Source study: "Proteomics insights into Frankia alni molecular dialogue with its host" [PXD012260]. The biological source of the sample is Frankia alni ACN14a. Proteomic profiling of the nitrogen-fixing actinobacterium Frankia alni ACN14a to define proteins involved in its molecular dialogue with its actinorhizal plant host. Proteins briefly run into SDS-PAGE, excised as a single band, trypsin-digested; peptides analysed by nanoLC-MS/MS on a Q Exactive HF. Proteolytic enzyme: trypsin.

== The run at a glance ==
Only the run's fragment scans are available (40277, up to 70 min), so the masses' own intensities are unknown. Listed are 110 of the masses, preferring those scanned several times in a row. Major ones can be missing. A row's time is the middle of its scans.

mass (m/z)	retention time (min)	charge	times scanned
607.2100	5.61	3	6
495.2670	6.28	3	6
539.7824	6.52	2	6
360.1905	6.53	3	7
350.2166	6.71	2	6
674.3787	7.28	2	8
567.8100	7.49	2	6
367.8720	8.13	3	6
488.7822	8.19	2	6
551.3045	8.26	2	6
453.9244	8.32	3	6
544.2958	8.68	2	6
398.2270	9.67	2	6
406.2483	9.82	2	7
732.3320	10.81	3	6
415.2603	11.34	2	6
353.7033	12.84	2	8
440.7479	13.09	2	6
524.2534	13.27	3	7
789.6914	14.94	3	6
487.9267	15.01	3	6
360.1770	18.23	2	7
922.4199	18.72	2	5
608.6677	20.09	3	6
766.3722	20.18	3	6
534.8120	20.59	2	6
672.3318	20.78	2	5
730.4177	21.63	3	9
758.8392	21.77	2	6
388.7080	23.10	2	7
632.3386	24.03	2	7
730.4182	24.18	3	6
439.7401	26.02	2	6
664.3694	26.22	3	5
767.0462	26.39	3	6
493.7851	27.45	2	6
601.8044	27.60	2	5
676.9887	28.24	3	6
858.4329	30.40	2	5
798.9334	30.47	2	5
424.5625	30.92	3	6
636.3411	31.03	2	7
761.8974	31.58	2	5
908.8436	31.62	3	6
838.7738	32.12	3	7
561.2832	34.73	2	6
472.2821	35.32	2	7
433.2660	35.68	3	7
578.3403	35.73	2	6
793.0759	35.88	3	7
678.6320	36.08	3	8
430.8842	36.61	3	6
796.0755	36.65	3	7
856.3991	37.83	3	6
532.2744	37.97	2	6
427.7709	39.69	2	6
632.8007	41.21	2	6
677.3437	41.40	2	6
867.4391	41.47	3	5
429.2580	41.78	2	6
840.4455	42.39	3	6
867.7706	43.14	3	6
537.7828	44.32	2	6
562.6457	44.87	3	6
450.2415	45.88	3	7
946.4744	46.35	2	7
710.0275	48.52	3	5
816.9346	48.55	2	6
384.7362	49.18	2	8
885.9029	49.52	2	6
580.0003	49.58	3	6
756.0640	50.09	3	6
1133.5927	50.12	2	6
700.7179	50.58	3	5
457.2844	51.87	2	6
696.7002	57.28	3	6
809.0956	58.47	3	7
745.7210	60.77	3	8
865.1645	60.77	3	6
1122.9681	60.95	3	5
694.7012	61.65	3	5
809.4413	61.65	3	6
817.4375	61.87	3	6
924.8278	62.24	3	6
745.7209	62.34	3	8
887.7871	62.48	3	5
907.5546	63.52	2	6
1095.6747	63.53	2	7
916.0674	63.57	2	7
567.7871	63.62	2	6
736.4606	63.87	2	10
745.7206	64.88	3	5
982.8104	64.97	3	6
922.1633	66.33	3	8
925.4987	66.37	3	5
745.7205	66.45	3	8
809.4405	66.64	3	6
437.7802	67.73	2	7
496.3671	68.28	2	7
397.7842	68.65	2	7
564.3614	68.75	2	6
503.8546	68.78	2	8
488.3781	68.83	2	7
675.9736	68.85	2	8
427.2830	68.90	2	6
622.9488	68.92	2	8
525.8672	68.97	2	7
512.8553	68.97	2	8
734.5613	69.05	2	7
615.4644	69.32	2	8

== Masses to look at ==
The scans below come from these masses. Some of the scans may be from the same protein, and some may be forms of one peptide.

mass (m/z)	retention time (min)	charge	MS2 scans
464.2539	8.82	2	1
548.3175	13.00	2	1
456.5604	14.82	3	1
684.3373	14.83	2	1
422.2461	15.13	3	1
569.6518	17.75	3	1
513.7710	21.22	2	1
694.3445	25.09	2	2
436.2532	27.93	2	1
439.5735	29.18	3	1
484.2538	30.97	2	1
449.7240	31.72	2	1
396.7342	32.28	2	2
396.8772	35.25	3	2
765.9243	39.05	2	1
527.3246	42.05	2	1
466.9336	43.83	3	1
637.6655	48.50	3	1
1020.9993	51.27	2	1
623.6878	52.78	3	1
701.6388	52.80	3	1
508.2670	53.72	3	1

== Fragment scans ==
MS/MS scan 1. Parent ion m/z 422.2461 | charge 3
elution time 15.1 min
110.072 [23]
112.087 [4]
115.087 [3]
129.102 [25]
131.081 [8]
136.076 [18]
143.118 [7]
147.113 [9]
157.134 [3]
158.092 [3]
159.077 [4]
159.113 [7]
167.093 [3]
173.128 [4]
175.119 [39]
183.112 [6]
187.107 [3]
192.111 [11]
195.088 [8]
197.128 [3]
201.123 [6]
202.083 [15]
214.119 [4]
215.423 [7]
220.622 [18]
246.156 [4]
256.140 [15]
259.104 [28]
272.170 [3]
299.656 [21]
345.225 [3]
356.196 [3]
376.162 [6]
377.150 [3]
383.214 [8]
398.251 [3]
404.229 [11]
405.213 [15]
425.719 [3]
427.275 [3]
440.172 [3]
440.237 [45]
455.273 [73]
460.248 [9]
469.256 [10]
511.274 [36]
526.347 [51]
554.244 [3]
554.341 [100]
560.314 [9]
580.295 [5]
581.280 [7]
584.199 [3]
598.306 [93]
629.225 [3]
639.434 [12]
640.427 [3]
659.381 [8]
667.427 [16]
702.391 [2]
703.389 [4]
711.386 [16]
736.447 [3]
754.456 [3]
Best match: RVAAGVLSAGHAR
Confidence: secure, 99%
Protein: Chromosome partitioning protein parB (parB, Q0RAP2)
Assignments: 110.072 (imm. H) | 112.087 (imm. R-NH3) | 131.081 (int(SA-CO)) | 158.092 (y1-NH3) | 159.077 (int(SA)) | 167.093 (int(GH-CO)) | 173.128 (int(LS-CO)) | 175.119 (y1) | 183.112 (int(LS-H2O)) | 192.111 (y3²⁺) | 195.088 (int(GH)) | 201.123 (int(LS)) | 220.622 (y4²⁺) | 246.156 (y2) | 256.140 (y5²⁺) | 299.656 (y6²⁺) | 356.196 (y7²⁺) | 383.214 (y3) | 398.251 (b4) | 427.275 (a5) | 440.237 (y4) | 455.273 (b5) | 511.274 (y5) | 526.347 (a6) | 554.341 (b6) | 580.295 (y6-H2O) | 581.280 (y6-NH3) | 598.306 (y6) | 639.434 (a7) | 667.427 (b7) | 711.386 (y7) | 736.447 (b8-H2O) | 754.456 (b8)

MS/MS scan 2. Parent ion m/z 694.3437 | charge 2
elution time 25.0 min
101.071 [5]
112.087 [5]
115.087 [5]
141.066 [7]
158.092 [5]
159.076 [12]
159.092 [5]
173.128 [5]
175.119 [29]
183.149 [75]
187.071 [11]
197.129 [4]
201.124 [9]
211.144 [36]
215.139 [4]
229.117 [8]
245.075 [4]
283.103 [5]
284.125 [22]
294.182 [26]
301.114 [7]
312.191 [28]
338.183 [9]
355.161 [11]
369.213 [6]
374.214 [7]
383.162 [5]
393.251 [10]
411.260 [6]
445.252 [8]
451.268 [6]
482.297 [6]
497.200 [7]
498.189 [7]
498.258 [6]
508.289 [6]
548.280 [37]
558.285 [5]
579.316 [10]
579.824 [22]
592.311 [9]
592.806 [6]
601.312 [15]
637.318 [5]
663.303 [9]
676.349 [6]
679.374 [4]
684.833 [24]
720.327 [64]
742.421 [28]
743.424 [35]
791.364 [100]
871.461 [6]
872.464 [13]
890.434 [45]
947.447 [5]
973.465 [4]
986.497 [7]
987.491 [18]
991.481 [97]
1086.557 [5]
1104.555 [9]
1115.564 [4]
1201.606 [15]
Best match: GEPITVAGDGSQTR
Confidence: secure, 99%
Protein: dTDP-glucose 4-6-dehydratase (rfbB, Q0RDT7)
Assignments: 101.071 (imm. Q) | 112.087 (imm. R-NH3) | 158.092 (y1-NH3) | 159.076 (a2) | 173.128 (int(TV-CO)) | 175.119 (y1) | 183.149 (int(PI-CO)) | 187.071 (b2) | 197.129 (int(IT-H2O)) | 201.124 (int(TV)) | 211.144 (int(PI)) | 215.139 (int(IT)) | 284.125 (b3) | 294.182 (int(PIT-H2O)) | 301.114 (int(AGDG)) | 312.191 (int(PIT)) | 411.260 (int(PITV)) | 482.297 (int(PITVA)) | 498.258 (b5) | 548.280 (y5) | 579.316 (b6-H2O) | 592.311 (y12-H2O²⁺) | 601.312 (y12²⁺) | 663.303 (y6) | 720.327 (y7) | 791.364 (y8) | 890.434 (y9) | 973.465 (y10-H2O) | 991.481 (y10) | 1086.557 (y11-H2O) | 1104.555 (y11)

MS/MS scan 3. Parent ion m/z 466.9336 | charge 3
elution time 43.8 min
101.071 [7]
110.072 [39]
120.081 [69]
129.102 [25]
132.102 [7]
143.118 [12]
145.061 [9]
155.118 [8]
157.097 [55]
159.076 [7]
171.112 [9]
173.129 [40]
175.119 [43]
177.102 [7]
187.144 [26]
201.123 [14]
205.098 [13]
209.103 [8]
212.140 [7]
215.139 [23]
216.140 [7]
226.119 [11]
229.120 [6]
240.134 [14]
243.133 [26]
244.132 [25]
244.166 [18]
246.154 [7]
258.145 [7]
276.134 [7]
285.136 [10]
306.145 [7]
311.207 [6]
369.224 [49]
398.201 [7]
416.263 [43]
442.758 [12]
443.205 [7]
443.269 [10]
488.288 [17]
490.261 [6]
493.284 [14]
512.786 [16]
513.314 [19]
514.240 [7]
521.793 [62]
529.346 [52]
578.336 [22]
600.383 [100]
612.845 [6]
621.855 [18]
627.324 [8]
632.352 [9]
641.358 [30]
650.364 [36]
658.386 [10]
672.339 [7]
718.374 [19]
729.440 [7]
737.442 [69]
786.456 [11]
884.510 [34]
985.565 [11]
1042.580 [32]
Best match: VGSLGTFHALGLAR
Confidence: secure, 99%
Protein: dTDP-glucose 4-6-dehydratase (rfbB, Q0RDT7)
Assignments: 110.072 (imm. H) | 120.081 (imm. F) | 129.102 (a2) | 143.118 (int(LG-CO)) | 145.061 (int(GS)) | 157.097 (b2) | 159.076 (int(GT)) | 171.112 (int(LG)) | 173.129 (int(SL-CO)) | 175.119 (y1) | 201.123 (int(SL)) | 209.103 (int(HA)) | 226.119 (b3-H2O) | 240.134 (int(GSL-H2O)) | 244.132 (b3) | 246.154 (y2) | 258.145 (int(GSL)) | 285.136 (int(FH)) | 306.145 (int(GTF)) | 369.224 (y7²⁺) | 416.263 (y4) | 442.758 (y8²⁺) | 443.205 (int(GTFH)) | 493.284 (y9²⁺) | 512.786 (y10-H2O²⁺) | 521.793 (y10²⁺) | 529.346 (y5) | 578.336 (y11²⁺) | 600.383 (y6) | 612.845 (b13²⁺) | 621.855 (y12²⁺) | 641.358 (y13-H2O²⁺) | 650.364 (y13²⁺) | 737.442 (y7) | 884.510 (y8) | 985.565 (y9) | 1042.580 (y10)

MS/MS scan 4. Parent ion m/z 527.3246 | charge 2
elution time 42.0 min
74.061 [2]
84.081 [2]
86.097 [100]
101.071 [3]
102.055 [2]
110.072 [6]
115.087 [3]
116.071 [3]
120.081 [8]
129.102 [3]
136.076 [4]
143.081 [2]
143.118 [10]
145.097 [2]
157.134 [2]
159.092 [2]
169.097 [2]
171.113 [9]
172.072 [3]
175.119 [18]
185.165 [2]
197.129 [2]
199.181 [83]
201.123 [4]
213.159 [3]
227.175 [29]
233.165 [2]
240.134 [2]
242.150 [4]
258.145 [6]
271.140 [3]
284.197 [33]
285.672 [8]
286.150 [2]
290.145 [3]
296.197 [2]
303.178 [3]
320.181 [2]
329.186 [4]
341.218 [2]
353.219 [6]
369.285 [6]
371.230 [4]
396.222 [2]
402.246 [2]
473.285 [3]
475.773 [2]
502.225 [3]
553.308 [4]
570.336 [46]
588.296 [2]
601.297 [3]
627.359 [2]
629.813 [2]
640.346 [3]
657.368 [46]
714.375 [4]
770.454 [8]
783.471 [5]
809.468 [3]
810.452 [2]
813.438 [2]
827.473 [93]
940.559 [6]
Best match: LLGLSPAVQR
Confidence: secure, 99%
Protein: Chromosome partitioning protein parB (parB, Q0RAP2)
Assignments: 86.097 (imm. L/I) | 101.071 (imm. Q) | 143.118 (int(LG-CO)) | 169.097 (int(PA)) | 171.113 (int(LG)) | 175.119 (y1) | 199.181 (a2) | 201.123 (int(LS)) | 227.175 (b2) | 240.134 (int(GLS-H2O)) | 258.145 (int(GLS)) | 284.197 (b3) | 285.672 (y5²⁺) | 286.150 (y2-NH3) | 303.178 (y2) | 320.181 (y6-H2O²⁺) | 329.186 (y6²⁺) | 371.230 (int(LGLS)) | 396.222 (int(PAVQ)) | 402.246 (y3) | 473.285 (y4) | 553.308 (y5-NH3) | 570.336 (y5) | 640.346 (y6-NH3) | 657.368 (y6) | 770.454 (y7) | 809.468 (y8-H2O) | 810.452 (y8-NH3) | 827.473 (y8) | 940.559 (y9)
Likely interfering peptide: AGIVLVPDDR (2+), giving 242.150 (b3) | 290.145 (y2) | 341.218 (b4) | 502.225 (y4) | 601.297 (y5) | 714.375 (y6)

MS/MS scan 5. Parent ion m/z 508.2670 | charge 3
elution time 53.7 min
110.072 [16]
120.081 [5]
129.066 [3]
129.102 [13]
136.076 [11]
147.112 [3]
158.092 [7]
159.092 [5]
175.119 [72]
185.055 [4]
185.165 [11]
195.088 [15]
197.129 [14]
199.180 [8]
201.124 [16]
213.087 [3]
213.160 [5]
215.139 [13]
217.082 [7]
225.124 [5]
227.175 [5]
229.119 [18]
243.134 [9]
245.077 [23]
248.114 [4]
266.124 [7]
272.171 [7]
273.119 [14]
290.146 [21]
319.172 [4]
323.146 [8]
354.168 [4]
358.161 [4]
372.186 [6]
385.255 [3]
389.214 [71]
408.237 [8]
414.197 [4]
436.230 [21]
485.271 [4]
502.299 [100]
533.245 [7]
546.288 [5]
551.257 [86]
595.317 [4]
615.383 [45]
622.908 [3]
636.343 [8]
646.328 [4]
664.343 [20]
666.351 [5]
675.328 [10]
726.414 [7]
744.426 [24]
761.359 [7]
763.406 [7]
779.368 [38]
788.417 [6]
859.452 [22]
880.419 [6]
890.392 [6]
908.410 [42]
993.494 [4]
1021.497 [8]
Best match: HGAGLDLDELLVDR
Confidence: secure, 99%
Protein: PBP domain-containing protein (FRAAL4947, Q0RG01)
Assignments: 110.072 (imm. H) | 129.066 (int(GA)) | 158.092 (y1-NH3) | 175.119 (y1) | 185.165 (int(LV-CO)) | 195.088 (b2) | 199.180 (int(LL-CO)) | 201.124 (int(LD-CO)) | 213.160 (int(LV)) | 215.139 (int(EL-CO)) | 217.082 (int(DE-CO)) | 225.124 (int(EL-H2O)) | 227.175 (int(LL)) | 229.119 (int(LD)) | 243.134 (int(EL)) | 245.077 (int(DE)) | 248.114 (b3-H2O) | 266.124 (b3) | 273.119 (y2-NH3) | 290.146 (y2) | 323.146 (b4) | 358.161 (int(LDE)) | 372.186 (y3-NH3) | 389.214 (y3) | 408.237 (a5) | 436.230 (b5) | 485.271 (y4-NH3) | 502.299 (y4) | 533.245 (b6-H2O) | 551.257 (b6) | 615.383 (y5) | 636.343 (a7) | 646.328 (b7-H2O) | 664.343 (b7) | 726.414 (y6-H2O) | 744.426 (y6) | 761.359 (b8-H2O) | 779.368 (b8) | 859.452 (y7) | 880.419 (a9) | 890.392 (b9-H2O) | 908.410 (b9) | 993.494 (a10) | 1021.497 (b10)

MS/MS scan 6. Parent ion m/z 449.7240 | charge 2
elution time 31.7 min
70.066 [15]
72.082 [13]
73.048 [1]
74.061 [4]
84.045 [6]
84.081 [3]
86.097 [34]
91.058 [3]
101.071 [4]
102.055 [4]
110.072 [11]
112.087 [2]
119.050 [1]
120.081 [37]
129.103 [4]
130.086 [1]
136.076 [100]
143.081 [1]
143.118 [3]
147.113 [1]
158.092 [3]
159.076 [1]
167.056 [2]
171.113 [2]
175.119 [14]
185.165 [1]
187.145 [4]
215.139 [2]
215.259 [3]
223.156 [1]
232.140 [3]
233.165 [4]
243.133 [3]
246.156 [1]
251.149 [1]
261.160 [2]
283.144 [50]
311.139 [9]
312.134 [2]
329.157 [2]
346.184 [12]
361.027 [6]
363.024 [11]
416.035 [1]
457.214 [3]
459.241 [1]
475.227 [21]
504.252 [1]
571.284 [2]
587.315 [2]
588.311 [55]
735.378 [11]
Best match: YFLENGR
Confidence: secure, 99%
Protein: PBP domain-containing protein (FRAAL4947, Q0RG01)
Assignments: 84.045 (imm. E-H2O) | 86.097 (imm. L/I) | 102.055 (imm. E) | 112.087 (imm. R-NH3) | 120.081 (imm. F) | 136.076 (imm. Y) | 158.092 (y1-NH3) | 175.119 (y1) | 215.139 (int(LE-CO)) | 232.140 (y2) | 233.165 (int(FL-CO)) | 243.133 (int(LE)) | 261.160 (int(FL)) | 283.144 (a2) | 311.139 (b2) | 329.157 (y3-NH3) | 346.184 (y3) | 457.214 (y4-H2O) | 475.227 (y4) | 571.284 (y5-NH3) | 588.311 (y5) | 735.378 (y6)

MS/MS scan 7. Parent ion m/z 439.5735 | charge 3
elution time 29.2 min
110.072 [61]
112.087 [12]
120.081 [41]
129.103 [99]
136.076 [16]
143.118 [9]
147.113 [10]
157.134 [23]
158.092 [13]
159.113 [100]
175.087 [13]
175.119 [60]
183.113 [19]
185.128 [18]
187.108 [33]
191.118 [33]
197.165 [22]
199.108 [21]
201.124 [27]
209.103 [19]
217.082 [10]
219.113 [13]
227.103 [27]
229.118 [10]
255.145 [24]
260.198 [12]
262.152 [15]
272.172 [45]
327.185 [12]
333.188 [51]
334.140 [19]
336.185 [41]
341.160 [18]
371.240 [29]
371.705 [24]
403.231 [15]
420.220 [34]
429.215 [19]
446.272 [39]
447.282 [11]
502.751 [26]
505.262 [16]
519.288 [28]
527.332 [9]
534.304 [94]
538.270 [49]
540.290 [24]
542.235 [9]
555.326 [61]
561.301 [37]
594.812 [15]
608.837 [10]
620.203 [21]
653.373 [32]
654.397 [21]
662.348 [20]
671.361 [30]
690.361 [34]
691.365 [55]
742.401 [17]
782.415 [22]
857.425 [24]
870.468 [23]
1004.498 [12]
Best match: KIAFDAHYVPR
Confidence: secure, 99%
Protein: PBP domain-containing protein (FRAAL4947, Q0RG01)
Assignments: 110.072 (imm. H) | 112.087 (imm. R-NH3) | 120.081 (imm. F) | 136.076 (imm. Y) | 158.092 (y1-NH3) | 175.119 (y1) | 255.145 (y2-NH3) | 272.172 (y2) | 334.140 (int(AFD)) | 336.185 (y5²⁺) | 371.240 (y3) | 371.705 (y6²⁺) | 429.215 (y7²⁺) | 502.751 (y8²⁺) | 534.304 (y4) | 538.270 (y9²⁺) | 594.812 (y10²⁺) | 671.361 (y5) | 742.401 (y6) | 857.425 (y7) | 1004.498 (y8)
Likely interfering peptide: VARVEVTDLASR (3+), giving 262.152 (y2) | 333.188 (y3) | 446.272 (y4) | 555.326 (b5) | 561.301 (y5) | 654.397 (b6) | 662.348 (y6) | 870.468 (b8)

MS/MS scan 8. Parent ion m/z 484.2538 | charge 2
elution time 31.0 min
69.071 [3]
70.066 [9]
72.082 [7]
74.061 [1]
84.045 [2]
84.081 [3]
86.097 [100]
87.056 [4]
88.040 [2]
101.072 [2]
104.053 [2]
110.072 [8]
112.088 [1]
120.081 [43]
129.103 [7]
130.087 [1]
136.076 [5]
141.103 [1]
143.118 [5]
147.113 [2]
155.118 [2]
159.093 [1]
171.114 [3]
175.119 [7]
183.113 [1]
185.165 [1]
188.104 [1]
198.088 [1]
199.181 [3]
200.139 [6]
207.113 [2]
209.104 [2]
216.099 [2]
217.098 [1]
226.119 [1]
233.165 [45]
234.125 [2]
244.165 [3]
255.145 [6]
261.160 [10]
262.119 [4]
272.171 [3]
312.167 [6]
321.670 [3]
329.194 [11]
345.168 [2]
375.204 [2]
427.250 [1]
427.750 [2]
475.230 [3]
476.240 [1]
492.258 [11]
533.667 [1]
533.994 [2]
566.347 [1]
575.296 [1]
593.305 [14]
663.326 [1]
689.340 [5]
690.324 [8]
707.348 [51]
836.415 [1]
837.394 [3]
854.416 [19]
Best match: IFNTYGPR
Confidence: secure, 99%
Protein: dTDP-glucose 4-6-dehydratase (rfbB, Q0RDT7)
Assignments: 70.066 (imm. P) | 74.061 (imm. T) | 86.097 (imm. L/I) | 87.056 (imm. N) | 112.088 (imm. R-NH3) | 120.081 (imm. F) | 136.076 (imm. Y) | 175.119 (y1) | 188.104 (int(NT-CO)) | 198.088 (int(NT-H2O)) | 216.099 (int(NT)) | 233.165 (a2) | 234.125 (int(FN-CO)) | 255.145 (y2-NH3) | 261.160 (b2) | 262.119 (int(FN)) | 272.171 (y2) | 312.167 (y3-NH3) | 329.194 (y3) | 375.204 (b3) | 475.230 (y4-NH3) | 492.258 (y4) | 575.296 (y5-H2O) | 593.305 (y5) | 689.340 (y6-H2O) | 690.324 (y6-NH3) | 707.348 (y6) | 837.394 (y7-NH3) | 854.416 (y7)

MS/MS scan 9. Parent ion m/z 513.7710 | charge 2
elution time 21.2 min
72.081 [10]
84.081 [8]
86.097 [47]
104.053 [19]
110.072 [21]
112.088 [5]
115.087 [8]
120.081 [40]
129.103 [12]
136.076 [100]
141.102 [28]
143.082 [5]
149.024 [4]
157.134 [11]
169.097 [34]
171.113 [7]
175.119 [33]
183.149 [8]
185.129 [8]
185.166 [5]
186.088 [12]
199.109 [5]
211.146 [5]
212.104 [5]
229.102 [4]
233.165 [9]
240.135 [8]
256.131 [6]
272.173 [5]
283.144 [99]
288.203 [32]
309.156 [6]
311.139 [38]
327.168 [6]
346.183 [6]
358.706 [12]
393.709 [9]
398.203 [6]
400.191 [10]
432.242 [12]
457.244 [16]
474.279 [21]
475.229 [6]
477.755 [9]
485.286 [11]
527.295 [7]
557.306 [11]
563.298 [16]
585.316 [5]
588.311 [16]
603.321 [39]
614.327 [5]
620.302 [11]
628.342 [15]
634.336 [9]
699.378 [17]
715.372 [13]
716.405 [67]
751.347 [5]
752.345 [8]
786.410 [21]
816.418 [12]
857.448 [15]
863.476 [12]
Against scan 6, this peptide measures about 128.09 Da heavier. Shared peaks include that scan's b2. Shifted by that mass: that scan's y3 to 474.279 (y4 here), y4 to 603.321 (y5 here), y5 to 716.405 (y6 here), y6 to 863.476 (y7 here).
Best match: YFLENGRK
Confidence: secure, 99%
Protein: PBP domain-containing protein (FRAAL4947, Q0RG01)
Assignments: 84.081 (imm. K-NH3) | 86.097 (imm. L/I) | 112.088 (imm. R-NH3) | 120.081 (imm. F) | 129.103 (y1-H2O) | 136.076 (imm. Y) | 283.144 (a2) | 311.139 (b2) | 358.706 (y6²⁺) | 432.242 (y7²⁺) | 474.279 (y4) | 585.316 (y5-H2O) | 603.321 (y5) | 699.378 (y6-NH3) | 716.405 (y6) | 863.476 (y7)

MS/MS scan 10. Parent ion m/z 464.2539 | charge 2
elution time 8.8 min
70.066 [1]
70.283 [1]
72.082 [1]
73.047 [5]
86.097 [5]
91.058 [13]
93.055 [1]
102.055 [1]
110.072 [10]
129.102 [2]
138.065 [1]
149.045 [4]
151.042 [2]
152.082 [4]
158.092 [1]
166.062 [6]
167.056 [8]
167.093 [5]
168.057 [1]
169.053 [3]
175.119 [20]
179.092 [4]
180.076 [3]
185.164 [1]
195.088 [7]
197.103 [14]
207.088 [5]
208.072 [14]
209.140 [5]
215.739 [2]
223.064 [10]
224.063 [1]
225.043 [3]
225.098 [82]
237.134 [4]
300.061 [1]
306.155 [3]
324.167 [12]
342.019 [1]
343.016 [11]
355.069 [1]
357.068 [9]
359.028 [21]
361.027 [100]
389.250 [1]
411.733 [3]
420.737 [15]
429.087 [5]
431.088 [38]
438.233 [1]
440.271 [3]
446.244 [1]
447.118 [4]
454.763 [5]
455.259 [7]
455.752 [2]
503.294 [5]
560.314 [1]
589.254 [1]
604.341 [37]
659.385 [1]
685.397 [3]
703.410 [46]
Best match: SHVTNTIR
Confidence: secure, 99%
Protein: Chromosome partitioning protein parB (parB, Q0RAP2)
Assignments: 72.082 (imm. V) | 86.097 (imm. L/I) | 110.072 (imm. H) | 158.092 (y1-NH3) | 175.119 (y1) | 197.103 (a2) | 207.088 (b2-H2O) | 209.140 (int(HV-CO)) | 225.098 (b2) | 237.134 (int(HV)) | 306.155 (b3-H2O) | 324.167 (b3) | 389.250 (y3) | 411.733 (y7-H2O²⁺) | 420.737 (y7²⁺) | 503.294 (y4) | 604.341 (y5) | 685.397 (y6-H2O) | 703.410 (y6)

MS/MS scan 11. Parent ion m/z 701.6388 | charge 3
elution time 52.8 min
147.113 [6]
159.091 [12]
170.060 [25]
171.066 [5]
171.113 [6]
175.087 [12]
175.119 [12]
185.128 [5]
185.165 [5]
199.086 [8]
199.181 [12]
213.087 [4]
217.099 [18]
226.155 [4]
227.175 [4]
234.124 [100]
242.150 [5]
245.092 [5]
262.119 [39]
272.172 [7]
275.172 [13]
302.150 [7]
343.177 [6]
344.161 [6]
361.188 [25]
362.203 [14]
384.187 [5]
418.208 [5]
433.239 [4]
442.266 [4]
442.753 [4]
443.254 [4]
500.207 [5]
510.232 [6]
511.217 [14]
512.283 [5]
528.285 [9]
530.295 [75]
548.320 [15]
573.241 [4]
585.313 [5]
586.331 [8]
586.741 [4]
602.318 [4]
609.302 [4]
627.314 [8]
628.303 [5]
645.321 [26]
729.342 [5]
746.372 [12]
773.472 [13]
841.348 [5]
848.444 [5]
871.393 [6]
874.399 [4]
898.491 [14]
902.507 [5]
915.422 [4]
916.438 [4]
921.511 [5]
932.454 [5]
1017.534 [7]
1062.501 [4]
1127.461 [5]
Best match: none found

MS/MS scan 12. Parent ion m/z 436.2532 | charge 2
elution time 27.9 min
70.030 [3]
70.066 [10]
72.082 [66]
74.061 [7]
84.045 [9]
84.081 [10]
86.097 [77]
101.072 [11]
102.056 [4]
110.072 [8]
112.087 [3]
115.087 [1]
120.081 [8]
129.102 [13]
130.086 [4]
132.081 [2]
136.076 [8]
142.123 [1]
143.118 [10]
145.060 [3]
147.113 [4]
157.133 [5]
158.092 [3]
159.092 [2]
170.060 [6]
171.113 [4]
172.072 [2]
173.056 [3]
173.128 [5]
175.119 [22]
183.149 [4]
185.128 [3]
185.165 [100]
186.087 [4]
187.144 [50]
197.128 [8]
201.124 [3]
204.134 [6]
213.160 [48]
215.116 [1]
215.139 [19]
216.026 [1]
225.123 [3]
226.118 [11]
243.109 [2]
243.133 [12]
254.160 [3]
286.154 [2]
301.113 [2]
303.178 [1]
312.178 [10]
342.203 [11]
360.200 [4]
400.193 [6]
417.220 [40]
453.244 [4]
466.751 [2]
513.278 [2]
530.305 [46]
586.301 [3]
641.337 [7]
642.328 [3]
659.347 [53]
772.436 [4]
Best match: VLELGGQR
Confidence: secure, 99%
Protein: PBP domain-containing protein (FRAAL4947, Q0RG01)
Assignments: 72.082 (imm. V) | 84.045 (imm. E-H2O) | 86.097 (imm. L/I) | 101.072 (imm. Q) | 102.056 (imm. E) | 112.087 (imm. R-NH3) | 143.118 (int(LG-CO)) | 158.092 (y1-NH3) | 171.113 (int(LG)) | 175.119 (y1) | 185.165 (a2) | 186.087 (int(GQ)) | 213.160 (b2) | 215.139 (int(LE-CO)) | 225.123 (int(LE-H2O)) | 243.109 (int(GGQ)) | 243.133 (int(LE)) | 286.154 (y2-NH3) | 303.178 (y2) | 342.203 (b3) | 360.200 (y3) | 400.193 (y4-NH3) | 417.220 (y4) | 513.278 (y5-NH3) | 530.305 (y5) | 641.337 (y6-H2O) | 659.347 (y6) | 772.436 (y7)

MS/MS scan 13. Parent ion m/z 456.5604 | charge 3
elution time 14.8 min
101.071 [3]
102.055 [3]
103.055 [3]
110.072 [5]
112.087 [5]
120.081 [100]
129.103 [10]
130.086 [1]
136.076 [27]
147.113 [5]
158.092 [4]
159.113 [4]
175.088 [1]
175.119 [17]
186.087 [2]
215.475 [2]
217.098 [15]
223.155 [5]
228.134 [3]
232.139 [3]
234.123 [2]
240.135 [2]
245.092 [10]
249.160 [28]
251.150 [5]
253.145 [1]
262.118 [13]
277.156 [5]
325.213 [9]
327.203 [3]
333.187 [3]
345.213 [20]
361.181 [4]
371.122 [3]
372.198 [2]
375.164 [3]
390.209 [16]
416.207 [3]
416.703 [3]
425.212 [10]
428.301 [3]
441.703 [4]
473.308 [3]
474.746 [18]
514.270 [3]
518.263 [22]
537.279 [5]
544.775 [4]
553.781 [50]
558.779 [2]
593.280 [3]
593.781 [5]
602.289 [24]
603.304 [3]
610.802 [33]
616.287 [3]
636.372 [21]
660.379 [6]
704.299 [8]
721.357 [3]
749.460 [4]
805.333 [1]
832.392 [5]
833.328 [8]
Best match: FNASVQSESSRR
Confidence: secure, 99%
Protein: Uncharacterized protein (FRAAL1141, Q0RRL3)
Assignments: 101.071 (imm. Q) | 102.055 (imm. E) | 112.087 (imm. R-NH3) | 120.081 (imm. F) | 158.092 (y1-NH3) | 175.119 (y1) | 186.087 (int(NA)) | 228.134 (int(VQ)) | 234.123 (a2) | 245.092 (b2-NH3) | 253.145 (y4²⁺) | 262.118 (b2) | 361.181 (y6²⁺) | 416.207 (y7-H2O²⁺) | 416.703 (y7-NH3²⁺) | 425.212 (y7²⁺) | 474.746 (y8²⁺) | 518.263 (y9²⁺) | 544.775 (y10-H2O²⁺) | 553.781 (y10²⁺) | 602.289 (y11-NH3²⁺) | 610.802 (y11²⁺) | 721.357 (y6) | 832.392 (y7-NH3)
Likely interfering peptide: YIYKPTK (2+), giving 147.113 (y1) | 277.156 (b2) | 345.213 (y3) | 473.308 (y4) | 636.372 (y5) | 749.460 (y6)

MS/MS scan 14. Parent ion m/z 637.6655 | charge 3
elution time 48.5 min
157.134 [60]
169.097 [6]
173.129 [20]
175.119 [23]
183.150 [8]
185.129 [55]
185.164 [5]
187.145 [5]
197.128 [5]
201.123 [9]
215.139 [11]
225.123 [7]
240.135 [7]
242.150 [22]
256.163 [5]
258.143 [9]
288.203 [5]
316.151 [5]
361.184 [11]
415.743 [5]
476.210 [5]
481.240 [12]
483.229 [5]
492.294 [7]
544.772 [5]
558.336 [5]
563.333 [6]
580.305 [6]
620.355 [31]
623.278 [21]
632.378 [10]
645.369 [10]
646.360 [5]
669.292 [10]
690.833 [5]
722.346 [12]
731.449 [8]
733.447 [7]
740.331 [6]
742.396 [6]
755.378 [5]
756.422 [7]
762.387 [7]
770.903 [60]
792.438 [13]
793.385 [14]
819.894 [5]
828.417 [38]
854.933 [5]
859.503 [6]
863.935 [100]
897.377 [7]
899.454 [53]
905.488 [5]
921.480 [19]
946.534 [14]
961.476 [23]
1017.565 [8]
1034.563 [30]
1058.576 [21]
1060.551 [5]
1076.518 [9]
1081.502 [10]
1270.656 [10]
Best match: LAADGGRPDGGGGPLGAFGLR
Confidence: secure, 99%
Protein: Chromosome partitioning protein parB (parB, Q0RAP2)
Assignments: 157.134 (a2) | 175.119 (y1) | 185.129 (b2) | 242.150 (int(LGA)) | 256.163 (b3) | 288.203 (y2) | 361.184 (b8-NH3²⁺) | 415.743 (y8²⁺) | 492.294 (y4) | 563.333 (y5) | 620.355 (y6) | 742.396 (y16²⁺) | 762.387 (y17-NH3²⁺) | 770.903 (y17²⁺) | 828.417 (y18²⁺) | 854.933 (y19-H2O²⁺) | 863.935 (y19²⁺) | 899.454 (y20²⁺) | 1058.576 (y12) | 1081.502 (b13) | 1270.656 (y14)

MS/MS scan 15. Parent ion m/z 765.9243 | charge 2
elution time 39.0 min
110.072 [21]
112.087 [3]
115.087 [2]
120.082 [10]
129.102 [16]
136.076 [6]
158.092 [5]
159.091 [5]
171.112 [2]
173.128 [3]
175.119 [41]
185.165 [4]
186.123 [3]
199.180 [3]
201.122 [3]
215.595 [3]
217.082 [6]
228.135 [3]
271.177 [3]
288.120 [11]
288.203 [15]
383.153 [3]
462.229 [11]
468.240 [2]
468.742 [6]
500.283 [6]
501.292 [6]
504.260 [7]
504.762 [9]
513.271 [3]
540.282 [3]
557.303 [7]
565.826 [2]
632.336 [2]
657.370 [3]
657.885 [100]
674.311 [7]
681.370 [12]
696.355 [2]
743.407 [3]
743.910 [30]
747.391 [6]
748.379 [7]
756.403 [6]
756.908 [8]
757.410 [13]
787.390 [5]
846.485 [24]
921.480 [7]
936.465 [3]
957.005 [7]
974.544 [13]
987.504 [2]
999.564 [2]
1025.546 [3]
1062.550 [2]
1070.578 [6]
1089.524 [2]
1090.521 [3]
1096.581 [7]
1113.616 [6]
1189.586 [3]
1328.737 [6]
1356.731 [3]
Best match: TDALRQPATAAFLR
Confidence: secure, 99%
Protein: PBP domain-containing protein (FRAAL4947, Q0RG01)
Assignments: 112.087 (imm. R-NH3) | 120.082 (imm. F) | 158.092 (y1-NH3) | 175.119 (y1) | 217.082 (b2) | 271.177 (y2-NH3) | 288.120 (b3) | 288.203 (y2) | 504.762 (b10-NH3²⁺) | 513.271 (b10²⁺) | 540.282 (b5-NH3) | 557.303 (b5) | 565.826 (y10²⁺) | 657.885 (y12²⁺) | 757.410 (precursor-NH3²⁺) | 846.485 (y8) | 974.544 (y9) | 1025.546 (b10) | 1096.581 (b11) | 1113.616 (y10-NH3) | 1328.737 (a13) | 1356.731 (b13)

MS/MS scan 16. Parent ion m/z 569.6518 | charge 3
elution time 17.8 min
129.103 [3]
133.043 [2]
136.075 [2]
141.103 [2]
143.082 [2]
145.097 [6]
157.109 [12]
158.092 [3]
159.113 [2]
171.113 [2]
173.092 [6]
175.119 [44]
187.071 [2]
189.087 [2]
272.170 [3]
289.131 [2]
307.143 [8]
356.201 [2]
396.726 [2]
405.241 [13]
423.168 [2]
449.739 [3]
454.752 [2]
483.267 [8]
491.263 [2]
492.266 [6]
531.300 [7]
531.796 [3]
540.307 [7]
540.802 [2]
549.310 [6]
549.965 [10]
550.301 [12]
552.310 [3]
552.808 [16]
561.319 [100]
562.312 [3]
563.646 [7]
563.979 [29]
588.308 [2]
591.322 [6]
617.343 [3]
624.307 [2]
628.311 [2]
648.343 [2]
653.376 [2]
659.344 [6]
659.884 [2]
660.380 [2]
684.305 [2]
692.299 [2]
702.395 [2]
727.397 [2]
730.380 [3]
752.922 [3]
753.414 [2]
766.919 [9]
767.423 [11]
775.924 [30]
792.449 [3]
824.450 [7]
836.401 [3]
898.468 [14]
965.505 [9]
Best match: RPASAVARPAAAGGLGER
Confidence: secure, 99%
Protein: Uncharacterized protein (FRAAL1141, Q0RRL3)
Assignments: 143.082 (int(AA)) | 157.109 (y1-H2O) | 158.092 (y1-NH3) | 171.113 (int(AV)) | 175.119 (y1) | 187.071 (int(GE)) | 396.726 (b8-NH3²⁺) | 405.241 (b8²⁺) | 449.739 (y10²⁺) | 483.267 (b5) | 563.646 (precursor-H2O³⁺) | 563.979 (precursor-NH3³⁺) | 588.308 (y6) | 617.343 (b14²⁺) | 653.376 (b7) | 659.344 (y7) | 702.395 (b16²⁺) | 727.397 (y16²⁺) | 730.380 (y8) | 766.919 (b17²⁺) | 767.423 (b17²⁺+i) | 775.924 (y17²⁺) | 792.449 (b8-NH3) | 898.468 (y10)

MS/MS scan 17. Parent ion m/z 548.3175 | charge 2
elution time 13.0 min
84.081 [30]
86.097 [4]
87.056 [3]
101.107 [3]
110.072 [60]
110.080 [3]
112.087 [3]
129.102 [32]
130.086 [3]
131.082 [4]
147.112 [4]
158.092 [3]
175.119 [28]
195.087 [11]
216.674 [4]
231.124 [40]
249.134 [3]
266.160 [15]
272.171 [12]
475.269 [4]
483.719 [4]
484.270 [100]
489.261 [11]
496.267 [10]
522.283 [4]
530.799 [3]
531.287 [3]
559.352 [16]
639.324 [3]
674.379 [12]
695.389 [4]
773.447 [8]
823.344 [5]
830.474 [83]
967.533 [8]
Best match: KHGVDTAIVR
Confidence: secure, 99%
Protein: dTDP-glucose 4-6-dehydratase (rfbB, Q0RDT7)
Assignments: 84.081 (imm. K-NH3) | 86.097 (imm. L/I) | 101.107 (a1) | 110.072 (imm. H) | 112.087 (imm. R-NH3) | 158.092 (y1-NH3) | 175.119 (y1) | 195.087 (int(HG)) | 249.134 (b2-NH3) | 266.160 (b2) | 475.269 (y9-H2O²⁺) | 484.270 (y9²⁺) | 559.352 (y5) | 674.379 (y6) | 773.447 (y7) | 830.474 (y8) | 967.533 (y9)

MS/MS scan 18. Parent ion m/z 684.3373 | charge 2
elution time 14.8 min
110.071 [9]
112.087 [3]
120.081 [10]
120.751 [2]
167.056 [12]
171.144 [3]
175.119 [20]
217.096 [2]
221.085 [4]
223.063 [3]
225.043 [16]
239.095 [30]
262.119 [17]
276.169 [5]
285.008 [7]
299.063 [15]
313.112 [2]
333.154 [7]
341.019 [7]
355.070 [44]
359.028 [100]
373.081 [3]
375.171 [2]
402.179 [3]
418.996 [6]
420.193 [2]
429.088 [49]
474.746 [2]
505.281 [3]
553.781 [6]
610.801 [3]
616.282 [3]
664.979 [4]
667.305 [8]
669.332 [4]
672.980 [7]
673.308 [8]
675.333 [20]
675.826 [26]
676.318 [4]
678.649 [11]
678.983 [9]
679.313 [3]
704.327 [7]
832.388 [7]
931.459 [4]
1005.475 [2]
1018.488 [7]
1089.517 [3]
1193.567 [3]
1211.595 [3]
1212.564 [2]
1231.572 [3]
The same neutral mass as scan 13, in a different charge state and at about the same time. Shared peaks include scan 13's b2, y1, y8²⁺, y10²⁺ and y11²⁺.
Best match: FNASVQSESSRR
Confidence: secure, 99%
Protein: Uncharacterized protein (FRAAL1141, Q0RRL3)
Assignments: 112.087 (imm. R-NH3) | 120.081 (imm. F) | 175.119 (y1) | 262.119 (b2) | 333.154 (b3) | 402.179 (b4-H2O) | 420.193 (b4) | 474.746 (y8²⁺) | 505.281 (y4) | 553.781 (y10²⁺) | 610.801 (y11²⁺) | 675.333 (precursor-H2O²⁺) | 675.826 (precursor-NH3²⁺) | 704.327 (y6-NH3) | 832.388 (y7-NH3) | 931.459 (y8-NH3) | 1018.488 (y9-NH3) | 1089.517 (y10-NH3) | 1193.567 (b11)

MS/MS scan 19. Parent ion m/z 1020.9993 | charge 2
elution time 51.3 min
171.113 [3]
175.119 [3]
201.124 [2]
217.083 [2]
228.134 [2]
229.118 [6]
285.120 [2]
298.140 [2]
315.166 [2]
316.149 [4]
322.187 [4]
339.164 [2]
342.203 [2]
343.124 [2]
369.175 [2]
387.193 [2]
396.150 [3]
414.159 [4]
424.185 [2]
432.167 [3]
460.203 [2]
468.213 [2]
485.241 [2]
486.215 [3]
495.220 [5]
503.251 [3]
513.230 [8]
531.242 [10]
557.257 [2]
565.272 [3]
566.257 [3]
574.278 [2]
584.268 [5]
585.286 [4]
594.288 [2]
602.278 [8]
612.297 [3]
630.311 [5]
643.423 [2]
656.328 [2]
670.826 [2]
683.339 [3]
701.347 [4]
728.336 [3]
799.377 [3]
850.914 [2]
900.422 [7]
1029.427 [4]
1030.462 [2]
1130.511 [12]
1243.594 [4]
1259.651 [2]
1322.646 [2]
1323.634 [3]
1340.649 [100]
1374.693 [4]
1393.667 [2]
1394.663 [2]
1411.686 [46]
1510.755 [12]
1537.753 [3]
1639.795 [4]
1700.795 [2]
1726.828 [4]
Best match: VAGSSEVAPITETAYNEFR
Confidence: secure, 99%
Protein: PBP domain-containing protein (FRAAL4947, Q0RG01)
Assignments: 171.113 (b2) | 175.119 (y1) | 217.083 (int(SE)) | 228.134 (b3) | 298.140 (int(SEV-H2O)) | 315.166 (b4) | 316.149 (int(SEV)) | 322.187 (y2) | 513.230 (b6-H2O) | 531.242 (b6) | 565.272 (y4) | 612.297 (b7-H2O) | 630.311 (b7) | 670.826 (y11²⁺) | 683.339 (b8-H2O) | 701.347 (b8) | 728.336 (y5) | 799.377 (y6) | 900.422 (y7) | 1130.511 (y9) | 1243.594 (y10) | 1322.646 (y11-H2O) | 1340.649 (y11) | 1393.667 (y12-H2O) | 1394.663 (y12-NH3) | 1411.686 (y12) | 1510.755 (y13) | 1639.795 (y14) | 1726.828 (y15)
Likely interfering peptide: VEIYYDDDASLDVLAGRK (2+), giving 229.118 (b2) | 342.203 (b3) | 643.423 (y6) | 1259.651 (y12) | 1374.693 (y13) | 1537.753 (y14)

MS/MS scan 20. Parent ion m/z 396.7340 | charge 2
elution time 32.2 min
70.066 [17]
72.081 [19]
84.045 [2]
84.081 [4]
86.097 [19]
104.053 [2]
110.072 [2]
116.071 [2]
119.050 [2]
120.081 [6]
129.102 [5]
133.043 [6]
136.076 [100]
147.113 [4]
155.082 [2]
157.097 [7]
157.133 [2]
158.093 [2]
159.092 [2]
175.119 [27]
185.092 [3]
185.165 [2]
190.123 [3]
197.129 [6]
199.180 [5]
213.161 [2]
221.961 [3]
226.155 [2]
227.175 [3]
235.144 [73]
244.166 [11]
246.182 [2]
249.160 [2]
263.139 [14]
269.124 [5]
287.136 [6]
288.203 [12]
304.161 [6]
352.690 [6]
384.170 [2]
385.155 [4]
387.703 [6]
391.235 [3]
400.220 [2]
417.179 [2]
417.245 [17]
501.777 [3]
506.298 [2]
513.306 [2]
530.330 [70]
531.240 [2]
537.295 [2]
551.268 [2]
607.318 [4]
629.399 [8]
Best match: no confident match

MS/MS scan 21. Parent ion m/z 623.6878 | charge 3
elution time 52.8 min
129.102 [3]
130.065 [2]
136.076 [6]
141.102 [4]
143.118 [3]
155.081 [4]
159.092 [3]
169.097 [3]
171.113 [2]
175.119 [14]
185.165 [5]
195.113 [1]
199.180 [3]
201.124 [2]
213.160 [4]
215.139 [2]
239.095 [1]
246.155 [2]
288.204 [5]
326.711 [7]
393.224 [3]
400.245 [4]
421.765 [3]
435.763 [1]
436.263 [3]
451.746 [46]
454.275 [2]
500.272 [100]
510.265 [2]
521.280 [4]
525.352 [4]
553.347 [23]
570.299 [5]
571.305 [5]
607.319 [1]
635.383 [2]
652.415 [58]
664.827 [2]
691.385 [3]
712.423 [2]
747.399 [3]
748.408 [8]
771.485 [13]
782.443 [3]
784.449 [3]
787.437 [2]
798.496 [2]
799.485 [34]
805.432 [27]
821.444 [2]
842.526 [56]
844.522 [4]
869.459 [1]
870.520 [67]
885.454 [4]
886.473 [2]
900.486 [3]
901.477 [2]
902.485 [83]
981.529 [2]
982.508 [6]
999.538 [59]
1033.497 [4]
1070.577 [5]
Best match: RLPSVVFAPPGGGLQFAR
Confidence: secure, 99%
Protein: PBP domain-containing protein (FRAAL4947, Q0RG01)
Assignments: 141.102 (int(AP-CO)) | 143.118 (int(GL-CO)) | 155.081 (int(PG)) | 169.097 (int(AP)) | 171.113 (int(GL)) | 175.119 (y1) | 195.113 (int(PP)) | 246.155 (y2) | 326.711 (b6²⁺) | 393.224 (y3) | 400.245 (b7²⁺) | 435.763 (b8²⁺) | 436.263 (b4-H2O) | 451.746 (y9²⁺) | 454.275 (b4) | 500.272 (y10²⁺) | 510.265 (int(PGGGLQ)) | 521.280 (y4) | 525.352 (a5) | 553.347 (b5) | 635.383 (b6-NH3) | 652.415 (b6) | 691.385 (y6) | 748.408 (y7) | 771.485 (a7) | 799.485 (b7) | 805.432 (y8) | 842.526 (a8) | 870.520 (b8) | 885.454 (y9-NH3) | 902.485 (y9) | 982.508 (y10-NH3) | 999.538 (y10) | 1070.577 (y11)

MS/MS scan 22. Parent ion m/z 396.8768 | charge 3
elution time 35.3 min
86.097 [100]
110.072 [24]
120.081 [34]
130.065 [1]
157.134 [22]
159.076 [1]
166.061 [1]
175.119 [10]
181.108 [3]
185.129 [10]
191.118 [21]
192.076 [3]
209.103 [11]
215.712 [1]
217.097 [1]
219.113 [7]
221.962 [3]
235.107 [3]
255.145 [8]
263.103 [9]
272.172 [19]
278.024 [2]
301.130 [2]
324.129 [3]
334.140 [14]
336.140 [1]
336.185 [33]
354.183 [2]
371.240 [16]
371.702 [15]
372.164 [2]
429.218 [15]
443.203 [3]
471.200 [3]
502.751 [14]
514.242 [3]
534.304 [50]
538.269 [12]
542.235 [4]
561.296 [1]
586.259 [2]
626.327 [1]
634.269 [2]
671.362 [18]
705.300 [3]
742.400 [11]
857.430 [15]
Relative to scan 7, this peptide measures about 128.09 Da lighter. Shared peaks include that scan's y5, y5²⁺, y6, y6²⁺, y7, y7²⁺, y8²⁺ and y9²⁺.
Best match: IAFDAHYVPR
Confidence: secure, 99%
Protein: PBP domain-containing protein (FRAAL4947, Q0RG01)
Assignments: 86.097 (imm. L/I) | 110.072 (imm. H) | 120.081 (imm. F) | 157.134 (a2) | 175.119 (y1) | 181.108 (int(AH-CO)) | 185.129 (b2) | 191.118 (int(AF-CO)) | 209.103 (int(AH)) | 219.113 (int(AF)) | 235.107 (int(FD-CO)) | 255.145 (y2-NH3) | 263.103 (int(FD)) | 272.172 (y2) | 301.130 (int(HY)) | 324.129 (int(DAH)) | 334.140 (int(AFD)) | 336.185 (y5²⁺) | 371.240 (y3) | 371.702 (y6²⁺) | 372.164 (int(AHY)) | 429.218 (y7²⁺) | 471.200 (int(FDAH)) | 502.751 (y8²⁺) | 534.304 (y4) | 538.269 (y9²⁺) | 671.362 (y5) | 742.400 (y6) | 857.430 (y7)

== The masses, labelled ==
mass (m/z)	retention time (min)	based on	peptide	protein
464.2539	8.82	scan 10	SHVTNTIR	parB
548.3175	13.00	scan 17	KHGVDTAIVR	rfbB
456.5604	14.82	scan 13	FNASVQSESSRR	Uncharacterized protein (Q0RRL3)
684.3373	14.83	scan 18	FNASVQSESSRR	Uncharacterized protein (Q0RRL3)
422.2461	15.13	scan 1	RVAAGVLSAGHAR	parB
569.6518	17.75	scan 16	RPASAVARPAAAGGLGER	Uncharacterized protein (Q0RRL3)
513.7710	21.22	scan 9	YFLENGRK	PBP domain-containing protein (Q0RG01)
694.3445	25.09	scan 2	GEPITVAGDGSQTR	rfbB
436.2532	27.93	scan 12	VLELGGQR	PBP domain-containing protein (Q0RG01)
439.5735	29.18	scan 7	KIAFDAHYVPR	PBP domain-containing protein (Q0RG01)
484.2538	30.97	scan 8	IFNTYGPR	rfbB
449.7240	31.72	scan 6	YFLENGR	PBP domain-containing protein (Q0RG01)
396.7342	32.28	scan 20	not assigned	-
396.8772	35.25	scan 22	IAFDAHYVPR	PBP domain-containing protein (Q0RG01)
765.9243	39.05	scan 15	TDALRQPATAAFLR	PBP domain-containing protein (Q0RG01)
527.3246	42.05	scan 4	LLGLSPAVQR	parB
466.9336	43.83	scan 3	VGSLGTFHALGLAR	rfbB
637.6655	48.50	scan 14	LAADGGRPDGGGGPLGAFGLR	parB
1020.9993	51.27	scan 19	VAGSSEVAPITETAYNEFR	PBP domain-containing protein (Q0RG01)
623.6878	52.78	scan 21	RLPSVVFAPPGGGLQFAR	PBP domain-containing protein (Q0RG01)
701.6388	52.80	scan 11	not assigned	-
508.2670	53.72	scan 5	HGAGLDLDELLVDR	PBP domain-containing protein (Q0RG01)

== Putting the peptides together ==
- Scans 1, 4, 10 and 14: 4 peptides of Chromosome partitioning protein parB (parB, Q0RAP2). These scans cover residues 31-51 and 194-224 of its 333 residues.
- Scans 2, 3, 8 and 17: 4 peptides of dTDP-glucose 4-6-dehydratase (rfbB, Q0RDT7). These scans cover residues 122-135, 192-209 and 228-241 of its 346 residues.
- Scans 5, 6, 7, 9, 12, 15, 19, 21 and 22: 9 peptides of PBP domain-containing protein (FRAAL4947, Q0RG01). These scans cover residues 46-71, 221-234, 613-631 and 835-866 of its 890 residues.
- Scans 13, 16 and 18: 2 peptides of Uncharacterized protein (FRAAL1141, Q0RRL3). These scans cover residues 330-347 and 445-456 of its 469 residues.